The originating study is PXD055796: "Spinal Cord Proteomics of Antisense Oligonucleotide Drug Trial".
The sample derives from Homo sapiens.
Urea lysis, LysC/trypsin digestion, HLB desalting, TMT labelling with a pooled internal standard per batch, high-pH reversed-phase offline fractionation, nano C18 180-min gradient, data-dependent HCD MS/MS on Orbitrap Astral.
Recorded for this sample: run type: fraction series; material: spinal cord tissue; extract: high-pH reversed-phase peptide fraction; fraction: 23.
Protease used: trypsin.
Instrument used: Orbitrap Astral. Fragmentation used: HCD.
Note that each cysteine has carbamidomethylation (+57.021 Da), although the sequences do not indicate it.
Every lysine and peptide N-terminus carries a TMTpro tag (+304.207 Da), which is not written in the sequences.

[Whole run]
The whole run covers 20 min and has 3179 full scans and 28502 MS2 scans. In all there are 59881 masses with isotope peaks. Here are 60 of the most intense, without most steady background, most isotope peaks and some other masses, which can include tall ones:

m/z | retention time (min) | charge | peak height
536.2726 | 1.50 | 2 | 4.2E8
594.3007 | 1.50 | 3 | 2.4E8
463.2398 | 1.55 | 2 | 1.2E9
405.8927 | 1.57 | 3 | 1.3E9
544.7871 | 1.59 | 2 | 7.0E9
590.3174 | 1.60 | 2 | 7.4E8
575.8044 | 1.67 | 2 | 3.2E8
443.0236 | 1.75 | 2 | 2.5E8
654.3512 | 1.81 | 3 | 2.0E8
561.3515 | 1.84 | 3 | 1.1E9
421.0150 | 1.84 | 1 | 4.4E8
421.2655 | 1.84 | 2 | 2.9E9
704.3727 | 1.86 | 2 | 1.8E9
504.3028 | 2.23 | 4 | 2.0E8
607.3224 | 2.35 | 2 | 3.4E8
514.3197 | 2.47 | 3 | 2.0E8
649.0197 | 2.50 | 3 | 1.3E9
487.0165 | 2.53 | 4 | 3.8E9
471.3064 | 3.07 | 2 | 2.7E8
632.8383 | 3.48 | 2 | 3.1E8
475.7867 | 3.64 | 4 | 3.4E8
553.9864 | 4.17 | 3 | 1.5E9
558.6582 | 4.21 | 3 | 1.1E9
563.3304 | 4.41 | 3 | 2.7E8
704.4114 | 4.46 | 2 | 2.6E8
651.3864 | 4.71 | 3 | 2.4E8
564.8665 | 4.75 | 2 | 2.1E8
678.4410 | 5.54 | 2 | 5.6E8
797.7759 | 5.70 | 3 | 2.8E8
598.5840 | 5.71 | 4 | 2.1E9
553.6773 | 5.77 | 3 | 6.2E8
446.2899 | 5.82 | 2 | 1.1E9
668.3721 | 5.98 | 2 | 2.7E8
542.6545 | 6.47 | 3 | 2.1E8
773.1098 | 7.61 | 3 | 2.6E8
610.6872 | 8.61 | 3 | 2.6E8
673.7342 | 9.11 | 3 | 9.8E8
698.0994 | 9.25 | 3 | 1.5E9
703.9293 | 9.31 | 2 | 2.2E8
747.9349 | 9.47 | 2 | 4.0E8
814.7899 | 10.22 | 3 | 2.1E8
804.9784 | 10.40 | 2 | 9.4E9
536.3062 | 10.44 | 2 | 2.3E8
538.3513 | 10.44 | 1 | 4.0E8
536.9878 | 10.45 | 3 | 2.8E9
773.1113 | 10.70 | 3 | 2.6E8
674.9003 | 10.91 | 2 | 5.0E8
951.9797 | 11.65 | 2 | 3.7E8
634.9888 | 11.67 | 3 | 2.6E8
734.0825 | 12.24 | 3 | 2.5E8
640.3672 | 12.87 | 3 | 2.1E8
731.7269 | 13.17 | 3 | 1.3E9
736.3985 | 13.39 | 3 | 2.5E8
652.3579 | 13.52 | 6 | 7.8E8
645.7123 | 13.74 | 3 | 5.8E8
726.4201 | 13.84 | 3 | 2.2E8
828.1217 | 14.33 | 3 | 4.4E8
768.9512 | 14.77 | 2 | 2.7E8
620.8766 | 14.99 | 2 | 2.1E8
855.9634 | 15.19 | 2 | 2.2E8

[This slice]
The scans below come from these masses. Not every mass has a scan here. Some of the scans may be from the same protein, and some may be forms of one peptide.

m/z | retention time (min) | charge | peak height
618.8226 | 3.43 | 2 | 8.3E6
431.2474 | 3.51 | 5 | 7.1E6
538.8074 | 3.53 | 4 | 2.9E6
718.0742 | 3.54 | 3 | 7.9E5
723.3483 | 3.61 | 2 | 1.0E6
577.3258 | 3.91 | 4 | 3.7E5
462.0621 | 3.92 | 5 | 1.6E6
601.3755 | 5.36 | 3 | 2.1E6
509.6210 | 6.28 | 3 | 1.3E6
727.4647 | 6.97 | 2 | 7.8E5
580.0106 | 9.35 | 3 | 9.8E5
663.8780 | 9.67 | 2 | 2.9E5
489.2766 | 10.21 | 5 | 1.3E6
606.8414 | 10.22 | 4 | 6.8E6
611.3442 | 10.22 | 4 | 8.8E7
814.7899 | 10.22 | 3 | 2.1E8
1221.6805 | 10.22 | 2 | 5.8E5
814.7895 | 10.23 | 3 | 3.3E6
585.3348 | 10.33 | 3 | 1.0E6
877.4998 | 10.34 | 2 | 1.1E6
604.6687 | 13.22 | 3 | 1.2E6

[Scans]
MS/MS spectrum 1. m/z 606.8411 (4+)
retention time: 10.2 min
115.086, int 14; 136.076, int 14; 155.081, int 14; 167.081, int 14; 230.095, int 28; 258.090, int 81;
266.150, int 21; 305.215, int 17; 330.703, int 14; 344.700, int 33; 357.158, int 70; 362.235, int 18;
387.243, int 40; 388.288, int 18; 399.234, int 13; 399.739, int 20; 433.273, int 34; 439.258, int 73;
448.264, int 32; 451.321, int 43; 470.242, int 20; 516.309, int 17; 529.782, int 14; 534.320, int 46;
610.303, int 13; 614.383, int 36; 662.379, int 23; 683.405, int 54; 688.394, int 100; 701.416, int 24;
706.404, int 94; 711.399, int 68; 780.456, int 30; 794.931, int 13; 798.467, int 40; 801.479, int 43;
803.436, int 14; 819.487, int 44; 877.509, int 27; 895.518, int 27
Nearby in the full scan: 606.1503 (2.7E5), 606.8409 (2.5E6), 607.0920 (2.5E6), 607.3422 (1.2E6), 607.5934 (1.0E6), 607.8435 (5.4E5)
Proposed peptide: unknown

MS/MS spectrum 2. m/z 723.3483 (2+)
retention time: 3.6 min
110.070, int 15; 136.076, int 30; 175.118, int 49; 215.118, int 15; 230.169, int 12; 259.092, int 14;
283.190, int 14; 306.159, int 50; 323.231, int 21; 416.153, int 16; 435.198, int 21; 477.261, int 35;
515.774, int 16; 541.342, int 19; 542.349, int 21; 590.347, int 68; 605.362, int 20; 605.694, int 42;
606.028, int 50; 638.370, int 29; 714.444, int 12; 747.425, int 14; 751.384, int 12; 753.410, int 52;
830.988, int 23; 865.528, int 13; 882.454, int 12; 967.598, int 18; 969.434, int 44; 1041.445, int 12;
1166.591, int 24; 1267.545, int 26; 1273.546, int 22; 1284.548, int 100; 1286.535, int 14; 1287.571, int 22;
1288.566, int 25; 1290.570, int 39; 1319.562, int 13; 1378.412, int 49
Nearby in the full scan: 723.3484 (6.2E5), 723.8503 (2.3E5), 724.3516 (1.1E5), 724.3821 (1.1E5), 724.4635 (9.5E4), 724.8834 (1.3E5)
Proposed peptide: GDLYEEEMR (0.99)
From: Vimentin (VIM, P08670)
Ions assigned:
110.070, int 15 [n/a]; 136.076, int 30 [imm Y]; 175.118, int 49 [y1]; 215.118, int 15 [n/a]; 230.169, int 12 [n/a]; 259.092, int 14 [n/a];
283.190, int 14 [n/a]; 306.159, int 50 [y2]; 323.231, int 21 [n/a]; 416.153, int 16 [n/a]; 435.198, int 21 [y3]; 477.261, int 35 [b2];
515.774, int 16 [n/a]; 541.342, int 19 [n/a]; 542.349, int 21 [n/a]; 590.347, int 68 [b3]; 605.362, int 20 [n/a]; 605.694, int 42 [n/a];
606.028, int 50 [n/a]; 638.370, int 29 [n/a]; 714.444, int 12 [n/a]; 747.425, int 14 [n/a]; 751.384, int 12 [n/a]; 753.410, int 52 [b4];
830.988, int 23 [n/a]; 865.528, int 13 [n/a]; 882.454, int 12 [b5]; 967.598, int 18 [n/a]; 969.434, int 44 [y7]; 1041.445, int 12 [n/a];
1166.591, int 24 [n/a]; 1267.545, int 26 [n/a]; 1273.546, int 22 [n/a]; 1284.548, int 100 [n/a]; 1286.535, int 14 [n/a]; 1287.571, int 22 [n/a];
1288.566, int 25 [n/a]; 1290.570, int 39 [n/a]; 1319.562, int 13 [n/a]; 1378.412, int 49 [n/a]

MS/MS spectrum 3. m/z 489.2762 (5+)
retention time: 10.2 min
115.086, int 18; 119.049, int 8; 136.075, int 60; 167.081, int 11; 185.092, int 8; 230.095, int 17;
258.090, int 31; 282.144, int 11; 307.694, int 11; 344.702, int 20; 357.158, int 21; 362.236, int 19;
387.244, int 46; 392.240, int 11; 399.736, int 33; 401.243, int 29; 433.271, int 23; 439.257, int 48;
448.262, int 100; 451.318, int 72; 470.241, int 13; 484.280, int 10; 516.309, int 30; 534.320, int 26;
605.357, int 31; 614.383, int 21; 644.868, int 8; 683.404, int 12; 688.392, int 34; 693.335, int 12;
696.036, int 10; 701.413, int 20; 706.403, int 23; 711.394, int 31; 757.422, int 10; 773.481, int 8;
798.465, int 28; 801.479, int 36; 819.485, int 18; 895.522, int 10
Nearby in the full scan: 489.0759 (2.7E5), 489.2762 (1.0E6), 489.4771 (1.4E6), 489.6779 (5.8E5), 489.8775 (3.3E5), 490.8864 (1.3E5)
Proposed peptide: GATATLPCVLGTTPPSYK (0.99)
From: Hyaluronan and proteoglycan link protein 2 (HAPLN2, Q9GZV7)
Ions assigned:
115.086, int 18 [n/a]; 119.049, int 8 [n/a]; 136.075, int 60 [imm Y]; 167.081, int 11 [int. PS-H2O]; 185.092, int 8 [int. PS]; 230.095, int 17 [int. PC-CO];
258.090, int 31 [int. PC]; 282.144, int 11 [int. PPS]; 307.694, int 11 [y2++]; 344.702, int 20 [n/a]; 357.158, int 21 [int. PCV]; 362.236, int 19 [b1];
387.244, int 46 [n/a]; 392.240, int 11 [n/a]; 399.736, int 33 [y4++]; 401.243, int 29 [n/a]; 433.271, int 23 [b2]; 439.257, int 48 [y5-H2O++];
448.262, int 100 [y5++]; 451.318, int 72 [y1]; 470.241, int 13 [int. LPCV]; 484.280, int 10 [n/a]; 516.309, int 30 [b3-H2O]; 534.320, int 26 [b3];
605.357, int 31 [b4]; 614.383, int 21 [y2]; 644.868, int 8 [n/a]; 683.404, int 12 [y3-H2O]; 688.392, int 34 [b5-H2O]; 693.335, int 12 [n/a];
696.036, int 10 [n/a]; 701.413, int 20 [y3]; 706.403, int 23 [b5]; 711.394, int 31 [n/a]; 757.422, int 10 [n/a]; 773.481, int 8 [n/a];
798.465, int 28 [y4]; 801.479, int 36 [b6-H2O]; 819.485, int 18 [b6]; 895.522, int 10 [y5]

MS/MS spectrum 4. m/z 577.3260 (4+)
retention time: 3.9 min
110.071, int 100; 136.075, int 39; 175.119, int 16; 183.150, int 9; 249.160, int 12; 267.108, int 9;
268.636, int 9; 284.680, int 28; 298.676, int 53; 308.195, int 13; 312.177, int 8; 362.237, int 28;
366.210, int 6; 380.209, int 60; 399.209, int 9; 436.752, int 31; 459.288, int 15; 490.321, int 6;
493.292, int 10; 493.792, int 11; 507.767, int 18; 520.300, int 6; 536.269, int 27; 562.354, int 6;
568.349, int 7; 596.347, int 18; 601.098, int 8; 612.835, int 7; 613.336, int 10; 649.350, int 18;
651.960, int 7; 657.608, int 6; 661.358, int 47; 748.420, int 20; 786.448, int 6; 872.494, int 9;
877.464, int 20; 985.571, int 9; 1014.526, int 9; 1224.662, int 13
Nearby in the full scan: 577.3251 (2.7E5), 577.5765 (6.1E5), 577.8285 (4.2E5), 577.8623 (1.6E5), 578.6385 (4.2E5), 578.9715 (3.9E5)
Proposed peptide: GPHYLLPPIHEVIHSHR (0.99)
From: Hyaluronan and proteoglycan link protein 2 (HAPLN2, Q9GZV7)
Ions assigned:
110.071, int 100 [imm H]; 136.075, int 39 [imm Y]; 175.119, int 16 [y1]; 183.150, int 9 [n/a]; 249.160, int 12 [n/a]; 267.108, int 9 [int. HE];
268.636, int 9 [y4++]; 284.680, int 28 [n/a]; 298.676, int 53 [b3++]; 308.195, int 13 [int. LPP]; 312.177, int 8 [y2]; 362.237, int 28 [b1];
366.210, int 6 [n/a]; 380.209, int 60 [b4++]; 399.209, int 9 [y3]; 436.752, int 31 [b5++]; 459.288, int 15 [b2]; 490.321, int 6 [n/a];
493.292, int 10 [b6++]; 493.792, int 11 [b6++ M+1]; 507.767, int 18 [y8++]; 520.300, int 6 [b11+++]; 536.269, int 27 [y4]; 562.354, int 6 [n/a];
568.349, int 7 [a3]; 596.347, int 18 [b3]; 601.098, int 8 [n/a]; 612.835, int 7 [y10++]; 613.336, int 10 [y10++ M+1]; 649.350, int 18 [y5];
651.960, int 7 [n/a]; 657.608, int 6 [n/a]; 661.358, int 47 [y11++]; 748.420, int 20 [y6]; 786.448, int 6 [n/a]; 872.494, int 9 [b5];
877.464, int 20 [y7]; 985.571, int 9 [b6]; 1014.526, int 9 [y8]; 1224.662, int 13 [y10]

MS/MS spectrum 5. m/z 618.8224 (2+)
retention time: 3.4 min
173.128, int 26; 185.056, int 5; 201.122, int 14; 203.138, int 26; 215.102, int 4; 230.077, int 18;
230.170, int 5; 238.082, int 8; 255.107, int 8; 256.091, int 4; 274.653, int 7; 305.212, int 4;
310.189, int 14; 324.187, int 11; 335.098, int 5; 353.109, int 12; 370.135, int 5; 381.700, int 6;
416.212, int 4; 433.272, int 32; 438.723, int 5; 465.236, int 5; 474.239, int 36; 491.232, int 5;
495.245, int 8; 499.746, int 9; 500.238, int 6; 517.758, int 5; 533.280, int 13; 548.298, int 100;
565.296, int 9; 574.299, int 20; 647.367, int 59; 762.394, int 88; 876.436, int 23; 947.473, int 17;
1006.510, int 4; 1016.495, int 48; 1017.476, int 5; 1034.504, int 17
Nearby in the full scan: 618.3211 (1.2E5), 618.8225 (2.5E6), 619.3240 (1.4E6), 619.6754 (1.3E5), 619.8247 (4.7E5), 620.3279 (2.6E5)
Proposed peptide: QDVDNASLA (0.99)
From: Vimentin (VIM, P08670)
Ions assigned:
173.128, int 26 [int. SL-CO]; 185.056, int 5 [n/a]; 201.122, int 14 [int. SL]; 203.138, int 26 [y2]; 215.102, int 4 [int. DV]; 230.077, int 18 [int. DN];
230.170, int 5 [n/a]; 238.082, int 8 [n/a]; 255.107, int 8 [n/a]; 256.091, int 4 [n/a]; 274.653, int 7 [n/a]; 305.212, int 4 [whole tag];
310.189, int 14 [n/a]; 324.187, int 11 [n/a]; 335.098, int 5 [n/a]; 353.109, int 12 [n/a]; 370.135, int 5 [n/a]; 381.700, int 6 [n/a];
416.212, int 4 [n/a]; 433.272, int 32 [b1]; 438.723, int 5 [n/a]; 465.236, int 5 [n/a]; 474.239, int 36 [n/a]; 491.232, int 5 [n/a];
495.245, int 8 [n/a]; 499.746, int 9 [n/a]; 500.238, int 6 [n/a]; 517.758, int 5 [n/a]; 533.280, int 13 [n/a]; 548.298, int 100 [b2];
565.296, int 9 [n/a]; 574.299, int 20 [n/a]; 647.367, int 59 [b3]; 762.394, int 88 [b4]; 876.436, int 23 [b5]; 947.473, int 17 [b6];
1006.510, int 4 [a7]; 1016.495, int 48 [b7-H2O]; 1017.476, int 5 [b7-NH3]; 1034.504, int 17 [b7]

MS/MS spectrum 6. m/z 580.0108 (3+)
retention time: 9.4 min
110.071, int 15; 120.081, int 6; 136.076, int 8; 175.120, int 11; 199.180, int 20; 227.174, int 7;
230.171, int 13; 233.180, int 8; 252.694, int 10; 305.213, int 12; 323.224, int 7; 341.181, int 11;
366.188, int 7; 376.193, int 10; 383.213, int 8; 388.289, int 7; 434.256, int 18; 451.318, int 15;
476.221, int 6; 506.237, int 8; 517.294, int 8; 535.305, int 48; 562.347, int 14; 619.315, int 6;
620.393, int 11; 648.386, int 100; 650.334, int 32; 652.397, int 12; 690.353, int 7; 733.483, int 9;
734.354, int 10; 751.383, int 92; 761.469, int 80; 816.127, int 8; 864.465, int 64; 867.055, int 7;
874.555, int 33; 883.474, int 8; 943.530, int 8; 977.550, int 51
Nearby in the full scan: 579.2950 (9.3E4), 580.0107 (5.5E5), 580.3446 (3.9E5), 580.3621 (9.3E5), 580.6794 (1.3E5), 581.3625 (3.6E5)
Proposed peptide: ETLILITN(-17.03)GLHAR (0.70)
From: Hyaluronan and proteoglycan link protein 2 (HAPLN2, Q9GZV7), if the peptide is right
Ions assigned:
110.071, int 15 [imm H]; 120.081, int 6 [n/a]; 136.076, int 8 [n/a]; 175.120, int 11 [y1]; 199.180, int 20 [int. LI-CO]; 227.174, int 7 [int. LI];
230.171, int 13 [n/a]; 233.180, int 8 [n/a]; 252.694, int 10 [n/a]; 305.213, int 12 [whole tag]; 323.224, int 7 [n/a]; 341.181, int 11 [n/a];
366.188, int 7 [y3-NH3]; 376.193, int 10 [y7++]; 383.213, int 8 [y3]; 388.289, int 7 [n/a]; 434.256, int 18 [b1]; 451.318, int 15 [n/a];
476.221, int 6 [n/a]; 506.237, int 8 [n/a]; 517.294, int 8 [b2-H2O]; 535.305, int 48 [b2]; 562.347, int 14 [n/a]; 619.315, int 6 [n/a];
620.393, int 11 [a3]; 648.386, int 100 [b3]; 650.334, int 32 [y6]; 652.397, int 12 [n/a]; 690.353, int 7 [n/a]; 733.483, int 9 [n/a];
734.354, int 10 [y7-NH3]; 751.383, int 92 [y7]; 761.469, int 80 [b4]; 816.127, int 8 [n/a]; 864.465, int 64 [y8]; 867.055, int 7 [n/a];
874.555, int 33 [b5]; 883.474, int 8 [n/a]; 943.530, int 8 [n/a]; 977.550, int 51 [y9]

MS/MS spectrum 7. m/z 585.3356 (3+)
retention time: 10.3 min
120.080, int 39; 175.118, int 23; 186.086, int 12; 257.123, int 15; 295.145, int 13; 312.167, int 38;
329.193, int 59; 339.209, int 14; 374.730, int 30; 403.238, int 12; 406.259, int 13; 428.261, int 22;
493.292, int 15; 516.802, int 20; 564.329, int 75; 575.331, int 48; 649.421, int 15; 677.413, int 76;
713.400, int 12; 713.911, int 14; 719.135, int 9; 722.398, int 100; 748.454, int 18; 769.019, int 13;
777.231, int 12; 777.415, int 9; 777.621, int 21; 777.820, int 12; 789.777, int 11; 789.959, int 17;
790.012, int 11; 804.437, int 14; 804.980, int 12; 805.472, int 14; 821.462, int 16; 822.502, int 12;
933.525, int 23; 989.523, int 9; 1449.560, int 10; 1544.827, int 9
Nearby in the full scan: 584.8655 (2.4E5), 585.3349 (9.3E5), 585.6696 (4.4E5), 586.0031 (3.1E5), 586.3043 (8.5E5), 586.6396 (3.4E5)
Proposed peptide: TSALAGQVFFVPGR (0.99)
From: Hyaluronan and proteoglycan link protein 2 (HAPLN2, Q9GZV7)
Ions assigned:
120.080, int 39 [imm F]; 175.118, int 23 [y1]; 186.086, int 12 [int. GQ]; 257.123, int 15 [int. AGQ]; 295.145, int 13 [int. FF]; 312.167, int 38 [y3-NH3];
329.193, int 59 [y3]; 339.209, int 14 [n/a]; 374.730, int 30 [n/a]; 403.238, int 12 [n/a]; 406.259, int 13 [b1]; 428.261, int 22 [y4];
493.292, int 15 [b2]; 516.802, int 20 [n/a]; 564.329, int 75 [b3]; 575.331, int 48 [y5]; 649.421, int 15 [a4]; 677.413, int 76 [b4];
713.400, int 12 [n/a]; 713.911, int 14 [n/a]; 719.135, int 9 [n/a]; 722.398, int 100 [y6]; 748.454, int 18 [b5]; 769.019, int 13 [n/a];
777.231, int 12 [n/a]; 777.415, int 9 [n/a]; 777.621, int 21 [n/a]; 777.820, int 12 [n/a]; 789.777, int 11 [n/a]; 789.959, int 17 [n/a];
790.012, int 11 [n/a]; 804.437, int 14 [y7-NH3]; 804.980, int 12 [n/a]; 805.472, int 14 [b6]; 821.462, int 16 [y7]; 822.502, int 12 [n/a];
933.525, int 23 [b7]; 989.523, int 9 [y9-NH3]; 1449.560, int 10 [n/a]; 1544.827, int 9 [n/a]

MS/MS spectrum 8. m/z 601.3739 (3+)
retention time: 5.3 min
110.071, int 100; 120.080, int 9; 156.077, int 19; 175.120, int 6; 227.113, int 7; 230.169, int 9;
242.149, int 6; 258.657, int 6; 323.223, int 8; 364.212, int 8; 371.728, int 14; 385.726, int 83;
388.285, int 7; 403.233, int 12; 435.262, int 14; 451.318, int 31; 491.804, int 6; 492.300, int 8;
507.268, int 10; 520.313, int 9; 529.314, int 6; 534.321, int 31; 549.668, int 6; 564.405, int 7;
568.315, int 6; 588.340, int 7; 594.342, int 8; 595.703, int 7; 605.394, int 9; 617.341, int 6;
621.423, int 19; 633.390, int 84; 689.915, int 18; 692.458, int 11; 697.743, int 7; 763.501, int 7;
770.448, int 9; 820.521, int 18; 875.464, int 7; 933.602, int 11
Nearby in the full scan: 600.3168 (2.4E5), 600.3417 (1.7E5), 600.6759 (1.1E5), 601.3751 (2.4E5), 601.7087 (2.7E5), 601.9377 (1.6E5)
Proposed peptide: TQVHVLGAAGLK (0.99)
From: Calpain-5 (CAPN5, O15484)
Ions assigned:
110.071, int 100 [imm H]; 120.080, int 9 [n/a]; 156.077, int 19 [n/a]; 175.120, int 6 [n/a]; 227.113, int 7 [n/a]; 230.169, int 9 [n/a];
242.149, int 6 [int. LGA]; 258.657, int 6 [n/a]; 323.223, int 8 [n/a]; 364.212, int 8 [n/a]; 371.728, int 14 [n/a]; 385.726, int 83 [b4++];
388.285, int 7 [n/a]; 403.233, int 12 [n/a]; 435.262, int 14 [b5++]; 451.318, int 31 [y1]; 491.804, int 6 [b6++]; 492.300, int 8 [n/a];
507.268, int 10 [n/a]; 520.313, int 9 [b7++]; 529.314, int 6 [n/a]; 534.321, int 31 [b2]; 549.668, int 6 [n/a]; 564.405, int 7 [y2];
568.315, int 6 [n/a]; 588.340, int 7 [n/a]; 594.342, int 8 [n/a]; 595.703, int 7 [precursor-NH3+++]; 605.394, int 9 [a3]; 617.341, int 6 [n/a];
621.423, int 19 [y3]; 633.390, int 84 [b3]; 689.915, int 18 [n/a]; 692.458, int 11 [y4]; 697.743, int 7 [n/a]; 763.501, int 7 [y5];
770.448, int 9 [b4]; 820.521, int 18 [y6]; 875.464, int 7 [n/a]; 933.602, int 11 [y7]

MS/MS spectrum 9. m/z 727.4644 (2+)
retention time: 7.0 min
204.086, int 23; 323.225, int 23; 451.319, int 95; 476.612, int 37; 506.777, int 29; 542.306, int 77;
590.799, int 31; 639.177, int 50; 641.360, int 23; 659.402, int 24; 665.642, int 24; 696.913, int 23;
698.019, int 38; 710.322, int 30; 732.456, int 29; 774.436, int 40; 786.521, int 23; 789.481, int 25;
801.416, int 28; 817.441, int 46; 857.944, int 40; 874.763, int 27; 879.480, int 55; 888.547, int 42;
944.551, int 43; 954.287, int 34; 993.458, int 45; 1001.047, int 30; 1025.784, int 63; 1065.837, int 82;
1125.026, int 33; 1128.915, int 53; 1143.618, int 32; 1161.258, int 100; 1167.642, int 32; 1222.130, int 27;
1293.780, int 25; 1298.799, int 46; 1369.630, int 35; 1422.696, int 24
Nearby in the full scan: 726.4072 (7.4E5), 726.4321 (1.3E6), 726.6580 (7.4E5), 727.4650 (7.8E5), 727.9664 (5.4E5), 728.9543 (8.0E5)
Proposed peptide: GGLISASIK (0.90)
From: Calpain-5 (CAPN5, O15484)
Ions assigned:
204.086, int 23 [n/a]; 323.225, int 23 [n/a]; 451.319, int 95 [y1]; 476.612, int 37 [n/a]; 506.777, int 29 [n/a]; 542.306, int 77 [n/a];
590.799, int 31 [n/a]; 639.177, int 50 [n/a]; 641.360, int 23 [n/a]; 659.402, int 24 [n/a]; 665.642, int 24 [n/a]; 696.913, int 23 [n/a];
698.019, int 38 [n/a]; 710.322, int 30 [n/a]; 732.456, int 29 [b5]; 774.436, int 40 [n/a]; 786.521, int 23 [n/a]; 789.481, int 25 [n/a];
801.416, int 28 [n/a]; 817.441, int 46 [n/a]; 857.944, int 40 [n/a]; 874.763, int 27 [n/a]; 879.480, int 55 [n/a]; 888.547, int 42 [n/a];
944.551, int 43 [n/a]; 954.287, int 34 [n/a]; 993.458, int 45 [n/a]; 1001.047, int 30 [n/a]; 1025.784, int 63 [n/a]; 1065.837, int 82 [n/a];
1125.026, int 33 [n/a]; 1128.915, int 53 [n/a]; 1143.618, int 32 [n/a]; 1161.258, int 100 [n/a]; 1167.642, int 32 [n/a]; 1222.130, int 27 [n/a];
1293.780, int 25 [n/a]; 1298.799, int 46 [n/a]; 1369.630, int 35 [n/a]; 1422.696, int 24 [n/a]

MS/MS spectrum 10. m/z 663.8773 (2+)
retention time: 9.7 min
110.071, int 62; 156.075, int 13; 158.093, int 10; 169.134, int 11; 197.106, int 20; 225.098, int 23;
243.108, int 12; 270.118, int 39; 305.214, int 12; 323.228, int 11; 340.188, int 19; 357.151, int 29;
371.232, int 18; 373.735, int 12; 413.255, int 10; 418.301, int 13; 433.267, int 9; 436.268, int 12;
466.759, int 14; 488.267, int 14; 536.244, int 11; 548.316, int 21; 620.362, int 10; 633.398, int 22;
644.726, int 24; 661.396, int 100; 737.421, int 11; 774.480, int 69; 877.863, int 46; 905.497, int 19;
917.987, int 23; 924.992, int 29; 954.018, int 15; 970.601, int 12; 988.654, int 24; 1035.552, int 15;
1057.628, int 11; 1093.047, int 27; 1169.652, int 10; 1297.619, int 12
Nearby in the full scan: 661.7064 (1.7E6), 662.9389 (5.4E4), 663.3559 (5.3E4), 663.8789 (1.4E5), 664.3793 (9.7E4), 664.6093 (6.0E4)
Proposed peptide: WGLLPVSHN (0.98)
From: Beta-adducin (ADD2, P35612)
Ions assigned:
110.071, int 62 [imm H]; 156.075, int 13 [n/a]; 158.093, int 10 [n/a]; 169.134, int 11 [n/a]; 197.106, int 20 [n/a]; 225.098, int 23 [int. SH];
243.108, int 12 [n/a]; 270.118, int 39 [y2]; 305.214, int 12 [whole tag]; 323.228, int 11 [n/a]; 340.188, int 19 [n/a]; 357.151, int 29 [y3];
371.232, int 18 [n/a]; 373.735, int 12 [n/a]; 413.255, int 10 [n/a]; 418.301, int 13 [n/a]; 433.267, int 9 [n/a]; 436.268, int 12 [n/a];
466.759, int 14 [n/a]; 488.267, int 14 [n/a]; 536.244, int 11 [y5-NH3]; 548.316, int 21 [b2]; 620.362, int 10 [n/a]; 633.398, int 22 [a3];
644.726, int 24 [n/a]; 661.396, int 100 [b3]; 737.421, int 11 [n/a]; 774.480, int 69 [b4]; 877.863, int 46 [n/a]; 905.497, int 19 [n/a];
917.987, int 23 [n/a]; 924.992, int 29 [n/a]; 954.018, int 15 [n/a]; 970.601, int 12 [b6]; 988.654, int 24 [n/a]; 1035.552, int 15 [n/a];
1057.628, int 11 [b7]; 1093.047, int 27 [n/a]; 1169.652, int 10 [n/a]; 1297.619, int 12 [n/a]

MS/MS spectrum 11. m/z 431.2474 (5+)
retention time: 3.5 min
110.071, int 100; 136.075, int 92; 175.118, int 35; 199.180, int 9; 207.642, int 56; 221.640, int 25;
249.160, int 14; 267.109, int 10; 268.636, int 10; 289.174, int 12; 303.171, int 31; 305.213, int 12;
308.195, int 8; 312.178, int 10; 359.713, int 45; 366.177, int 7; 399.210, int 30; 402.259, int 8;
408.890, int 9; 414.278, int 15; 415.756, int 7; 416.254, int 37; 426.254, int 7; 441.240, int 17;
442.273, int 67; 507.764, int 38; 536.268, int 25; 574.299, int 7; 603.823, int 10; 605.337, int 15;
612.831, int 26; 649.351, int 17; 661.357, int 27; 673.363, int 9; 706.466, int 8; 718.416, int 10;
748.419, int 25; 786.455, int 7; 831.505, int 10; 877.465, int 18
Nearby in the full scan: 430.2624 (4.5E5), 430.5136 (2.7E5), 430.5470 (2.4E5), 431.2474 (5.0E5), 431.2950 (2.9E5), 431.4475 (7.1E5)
Against scan 4, this peptide measures about 154.07 Da lighter. The peaks in common include that scan's y4, y4++, y5, y6, y7, y8++, y10++ and y11++. Shifted by that mass, divided by the ion's charge: that scan's b3 to 442.273 (b1 here), b3++ to 221.640 (b1++ here), b4++ to 303.171 (b2++ here), b5 to 718.416 (b3 here), b5++ to 359.713 (b3++ here).
Proposed peptide: HYLLPPIHEVIHSHR (0.99)
From: Hyaluronan and proteoglycan link protein 2 (HAPLN2, Q9GZV7)
Ions assigned:
110.071, int 100 [imm H]; 136.075, int 92 [imm Y]; 175.118, int 35 [y1]; 199.180, int 9 [n/a]; 207.642, int 56 [n/a]; 221.640, int 25 [b1++];
249.160, int 14 [n/a]; 267.109, int 10 [int. HE]; 268.636, int 10 [y4++]; 289.174, int 12 [n/a]; 303.171, int 31 [b2++]; 305.213, int 12 [whole tag];
308.195, int 8 [int. LPP]; 312.178, int 10 [y2]; 359.713, int 45 [b3++]; 366.177, int 7 [int. HEV]; 399.210, int 30 [y3]; 402.259, int 8 [n/a];
408.890, int 9 [y10+++]; 414.278, int 15 [a1]; 415.756, int 7 [n/a]; 416.254, int 37 [b4++]; 426.254, int 7 [n/a]; 441.240, int 17 [y11+++];
442.273, int 67 [b1]; 507.764, int 38 [y8++]; 536.268, int 25 [y4]; 574.299, int 7 [int. PPIHE]; 603.823, int 10 [y10-H2O++]; 605.337, int 15 [b2];
612.831, int 26 [y10++]; 649.351, int 17 [y5]; 661.357, int 27 [y11++]; 673.363, int 9 [int. PPIHEV]; 706.466, int 8 [n/a]; 718.416, int 10 [b3];
748.419, int 25 [y6]; 786.455, int 7 [n/a]; 831.505, int 10 [b4]; 877.465, int 18 [y7]

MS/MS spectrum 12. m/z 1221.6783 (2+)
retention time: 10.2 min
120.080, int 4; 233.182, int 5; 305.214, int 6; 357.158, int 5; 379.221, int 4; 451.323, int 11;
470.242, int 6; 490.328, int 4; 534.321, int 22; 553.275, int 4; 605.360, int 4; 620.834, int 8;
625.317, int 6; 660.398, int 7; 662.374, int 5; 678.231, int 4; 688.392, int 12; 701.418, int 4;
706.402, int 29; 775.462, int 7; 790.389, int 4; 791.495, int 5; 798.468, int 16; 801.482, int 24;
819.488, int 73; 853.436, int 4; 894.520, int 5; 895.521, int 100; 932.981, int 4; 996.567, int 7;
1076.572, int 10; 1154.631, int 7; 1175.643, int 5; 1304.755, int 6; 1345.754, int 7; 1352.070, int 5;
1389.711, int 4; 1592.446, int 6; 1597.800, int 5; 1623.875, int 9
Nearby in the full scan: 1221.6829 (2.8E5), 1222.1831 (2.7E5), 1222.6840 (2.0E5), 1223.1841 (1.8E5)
Same neutral mass as scan 3, at another charge and at about the same time. Shared peaks include that scan's b3, b4, b5, b6, y1, y3, y4 and y5.
Proposed peptide: GATATLPCVLGTTPPSYK (0.99)
From: Hyaluronan and proteoglycan link protein 2 (HAPLN2, Q9GZV7)
Ions assigned:
120.080, int 4 [n/a]; 233.182, int 5 [n/a]; 305.214, int 6 [whole tag]; 357.158, int 5 [int. PCV]; 379.221, int 4 [n/a]; 451.323, int 11 [y1];
470.242, int 6 [int. LPCV]; 490.328, int 4 [n/a]; 534.321, int 22 [b3]; 553.275, int 4 [n/a]; 605.360, int 4 [b4]; 620.834, int 8 [n/a];
625.317, int 6 [n/a]; 660.398, int 7 [n/a]; 662.374, int 5 [n/a]; 678.231, int 4 [n/a]; 688.392, int 12 [b5-H2O]; 701.418, int 4 [y3];
706.402, int 29 [b5]; 775.462, int 7 [n/a]; 790.389, int 4 [n/a]; 791.495, int 5 [a6]; 798.468, int 16 [y4]; 801.482, int 24 [b6-H2O];
819.488, int 73 [b6]; 853.436, int 4 [n/a]; 894.520, int 5 [n/a]; 895.521, int 100 [y5]; 932.981, int 4 [n/a]; 996.567, int 7 [y6];
1076.572, int 10 [b8]; 1154.631, int 7 [y8]; 1175.643, int 5 [b9]; 1304.755, int 6 [n/a]; 1345.754, int 7 [b11]; 1352.070, int 5 [n/a];
1389.711, int 4 [n/a]; 1592.446, int 6 [n/a]; 1597.800, int 5 [n/a]; 1623.875, int 9 [y12]

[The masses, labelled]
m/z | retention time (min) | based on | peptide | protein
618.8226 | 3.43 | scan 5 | QDVDNASLA | VIM
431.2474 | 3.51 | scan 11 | HYLLPPIHEVIHSHR | HAPLN2
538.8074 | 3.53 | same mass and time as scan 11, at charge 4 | HYLLPPIHEVIHSHR | HAPLN2
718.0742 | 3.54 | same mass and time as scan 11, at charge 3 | HYLLPPIHEVIHSHR | HAPLN2
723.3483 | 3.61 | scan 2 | GDLYEEEMR | VIM
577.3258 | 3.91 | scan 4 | GPHYLLPPIHEVIHSHR | HAPLN2
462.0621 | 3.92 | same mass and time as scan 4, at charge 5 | GPHYLLPPIHEVIHSHR | HAPLN2
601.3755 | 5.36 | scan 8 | TQVHVLGAAGLK | CAPN5
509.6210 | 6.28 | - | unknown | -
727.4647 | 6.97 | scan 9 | GGLISASIK | CAPN5
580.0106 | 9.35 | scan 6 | ETLILITN(-17.03)GLHAR (uncertain) | HAPLN2, if the peptide is right
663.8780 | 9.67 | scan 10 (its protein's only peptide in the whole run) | WGLLPVSHN | ADD2 (rests on one peptide)
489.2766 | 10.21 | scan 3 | GATATLPCVLGTTPPSYK | HAPLN2
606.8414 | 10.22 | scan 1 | unknown | -
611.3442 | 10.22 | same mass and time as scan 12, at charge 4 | GATATLPCVLGTTPPSYK | HAPLN2
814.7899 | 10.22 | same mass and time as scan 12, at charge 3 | GATATLPCVLGTTPPSYK | HAPLN2
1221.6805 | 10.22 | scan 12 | GATATLPCVLGTTPPSYK | HAPLN2
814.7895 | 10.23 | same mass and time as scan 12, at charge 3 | GATATLPCVLGTTPPSYK | HAPLN2
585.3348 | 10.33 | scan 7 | TSALAGQVFFVPGR | HAPLN2
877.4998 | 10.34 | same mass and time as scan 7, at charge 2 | TSALAGQVFFVPGR | HAPLN2
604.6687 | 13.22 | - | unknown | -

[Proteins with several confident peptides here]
- Scans 2 and 5: 2 peptides of Vimentin (VIM, P08670). These scans cover residues 147-155 and 208-216 of its 466 residues.
- Scans 3, 4, 7, 11 and 12: 4 peptides of Hyaluronan and proteoglycan link protein 2 (HAPLN2, Q9GZV7). These scans cover residues 33-67 and 242-255 of its 340 residues. Scan 6 may belong here too.
- Scans 8 and 9: 2 peptides of Calpain-5 (CAPN5, O15484). These scans cover residues 225-233 and 519-530 of its 640 residues.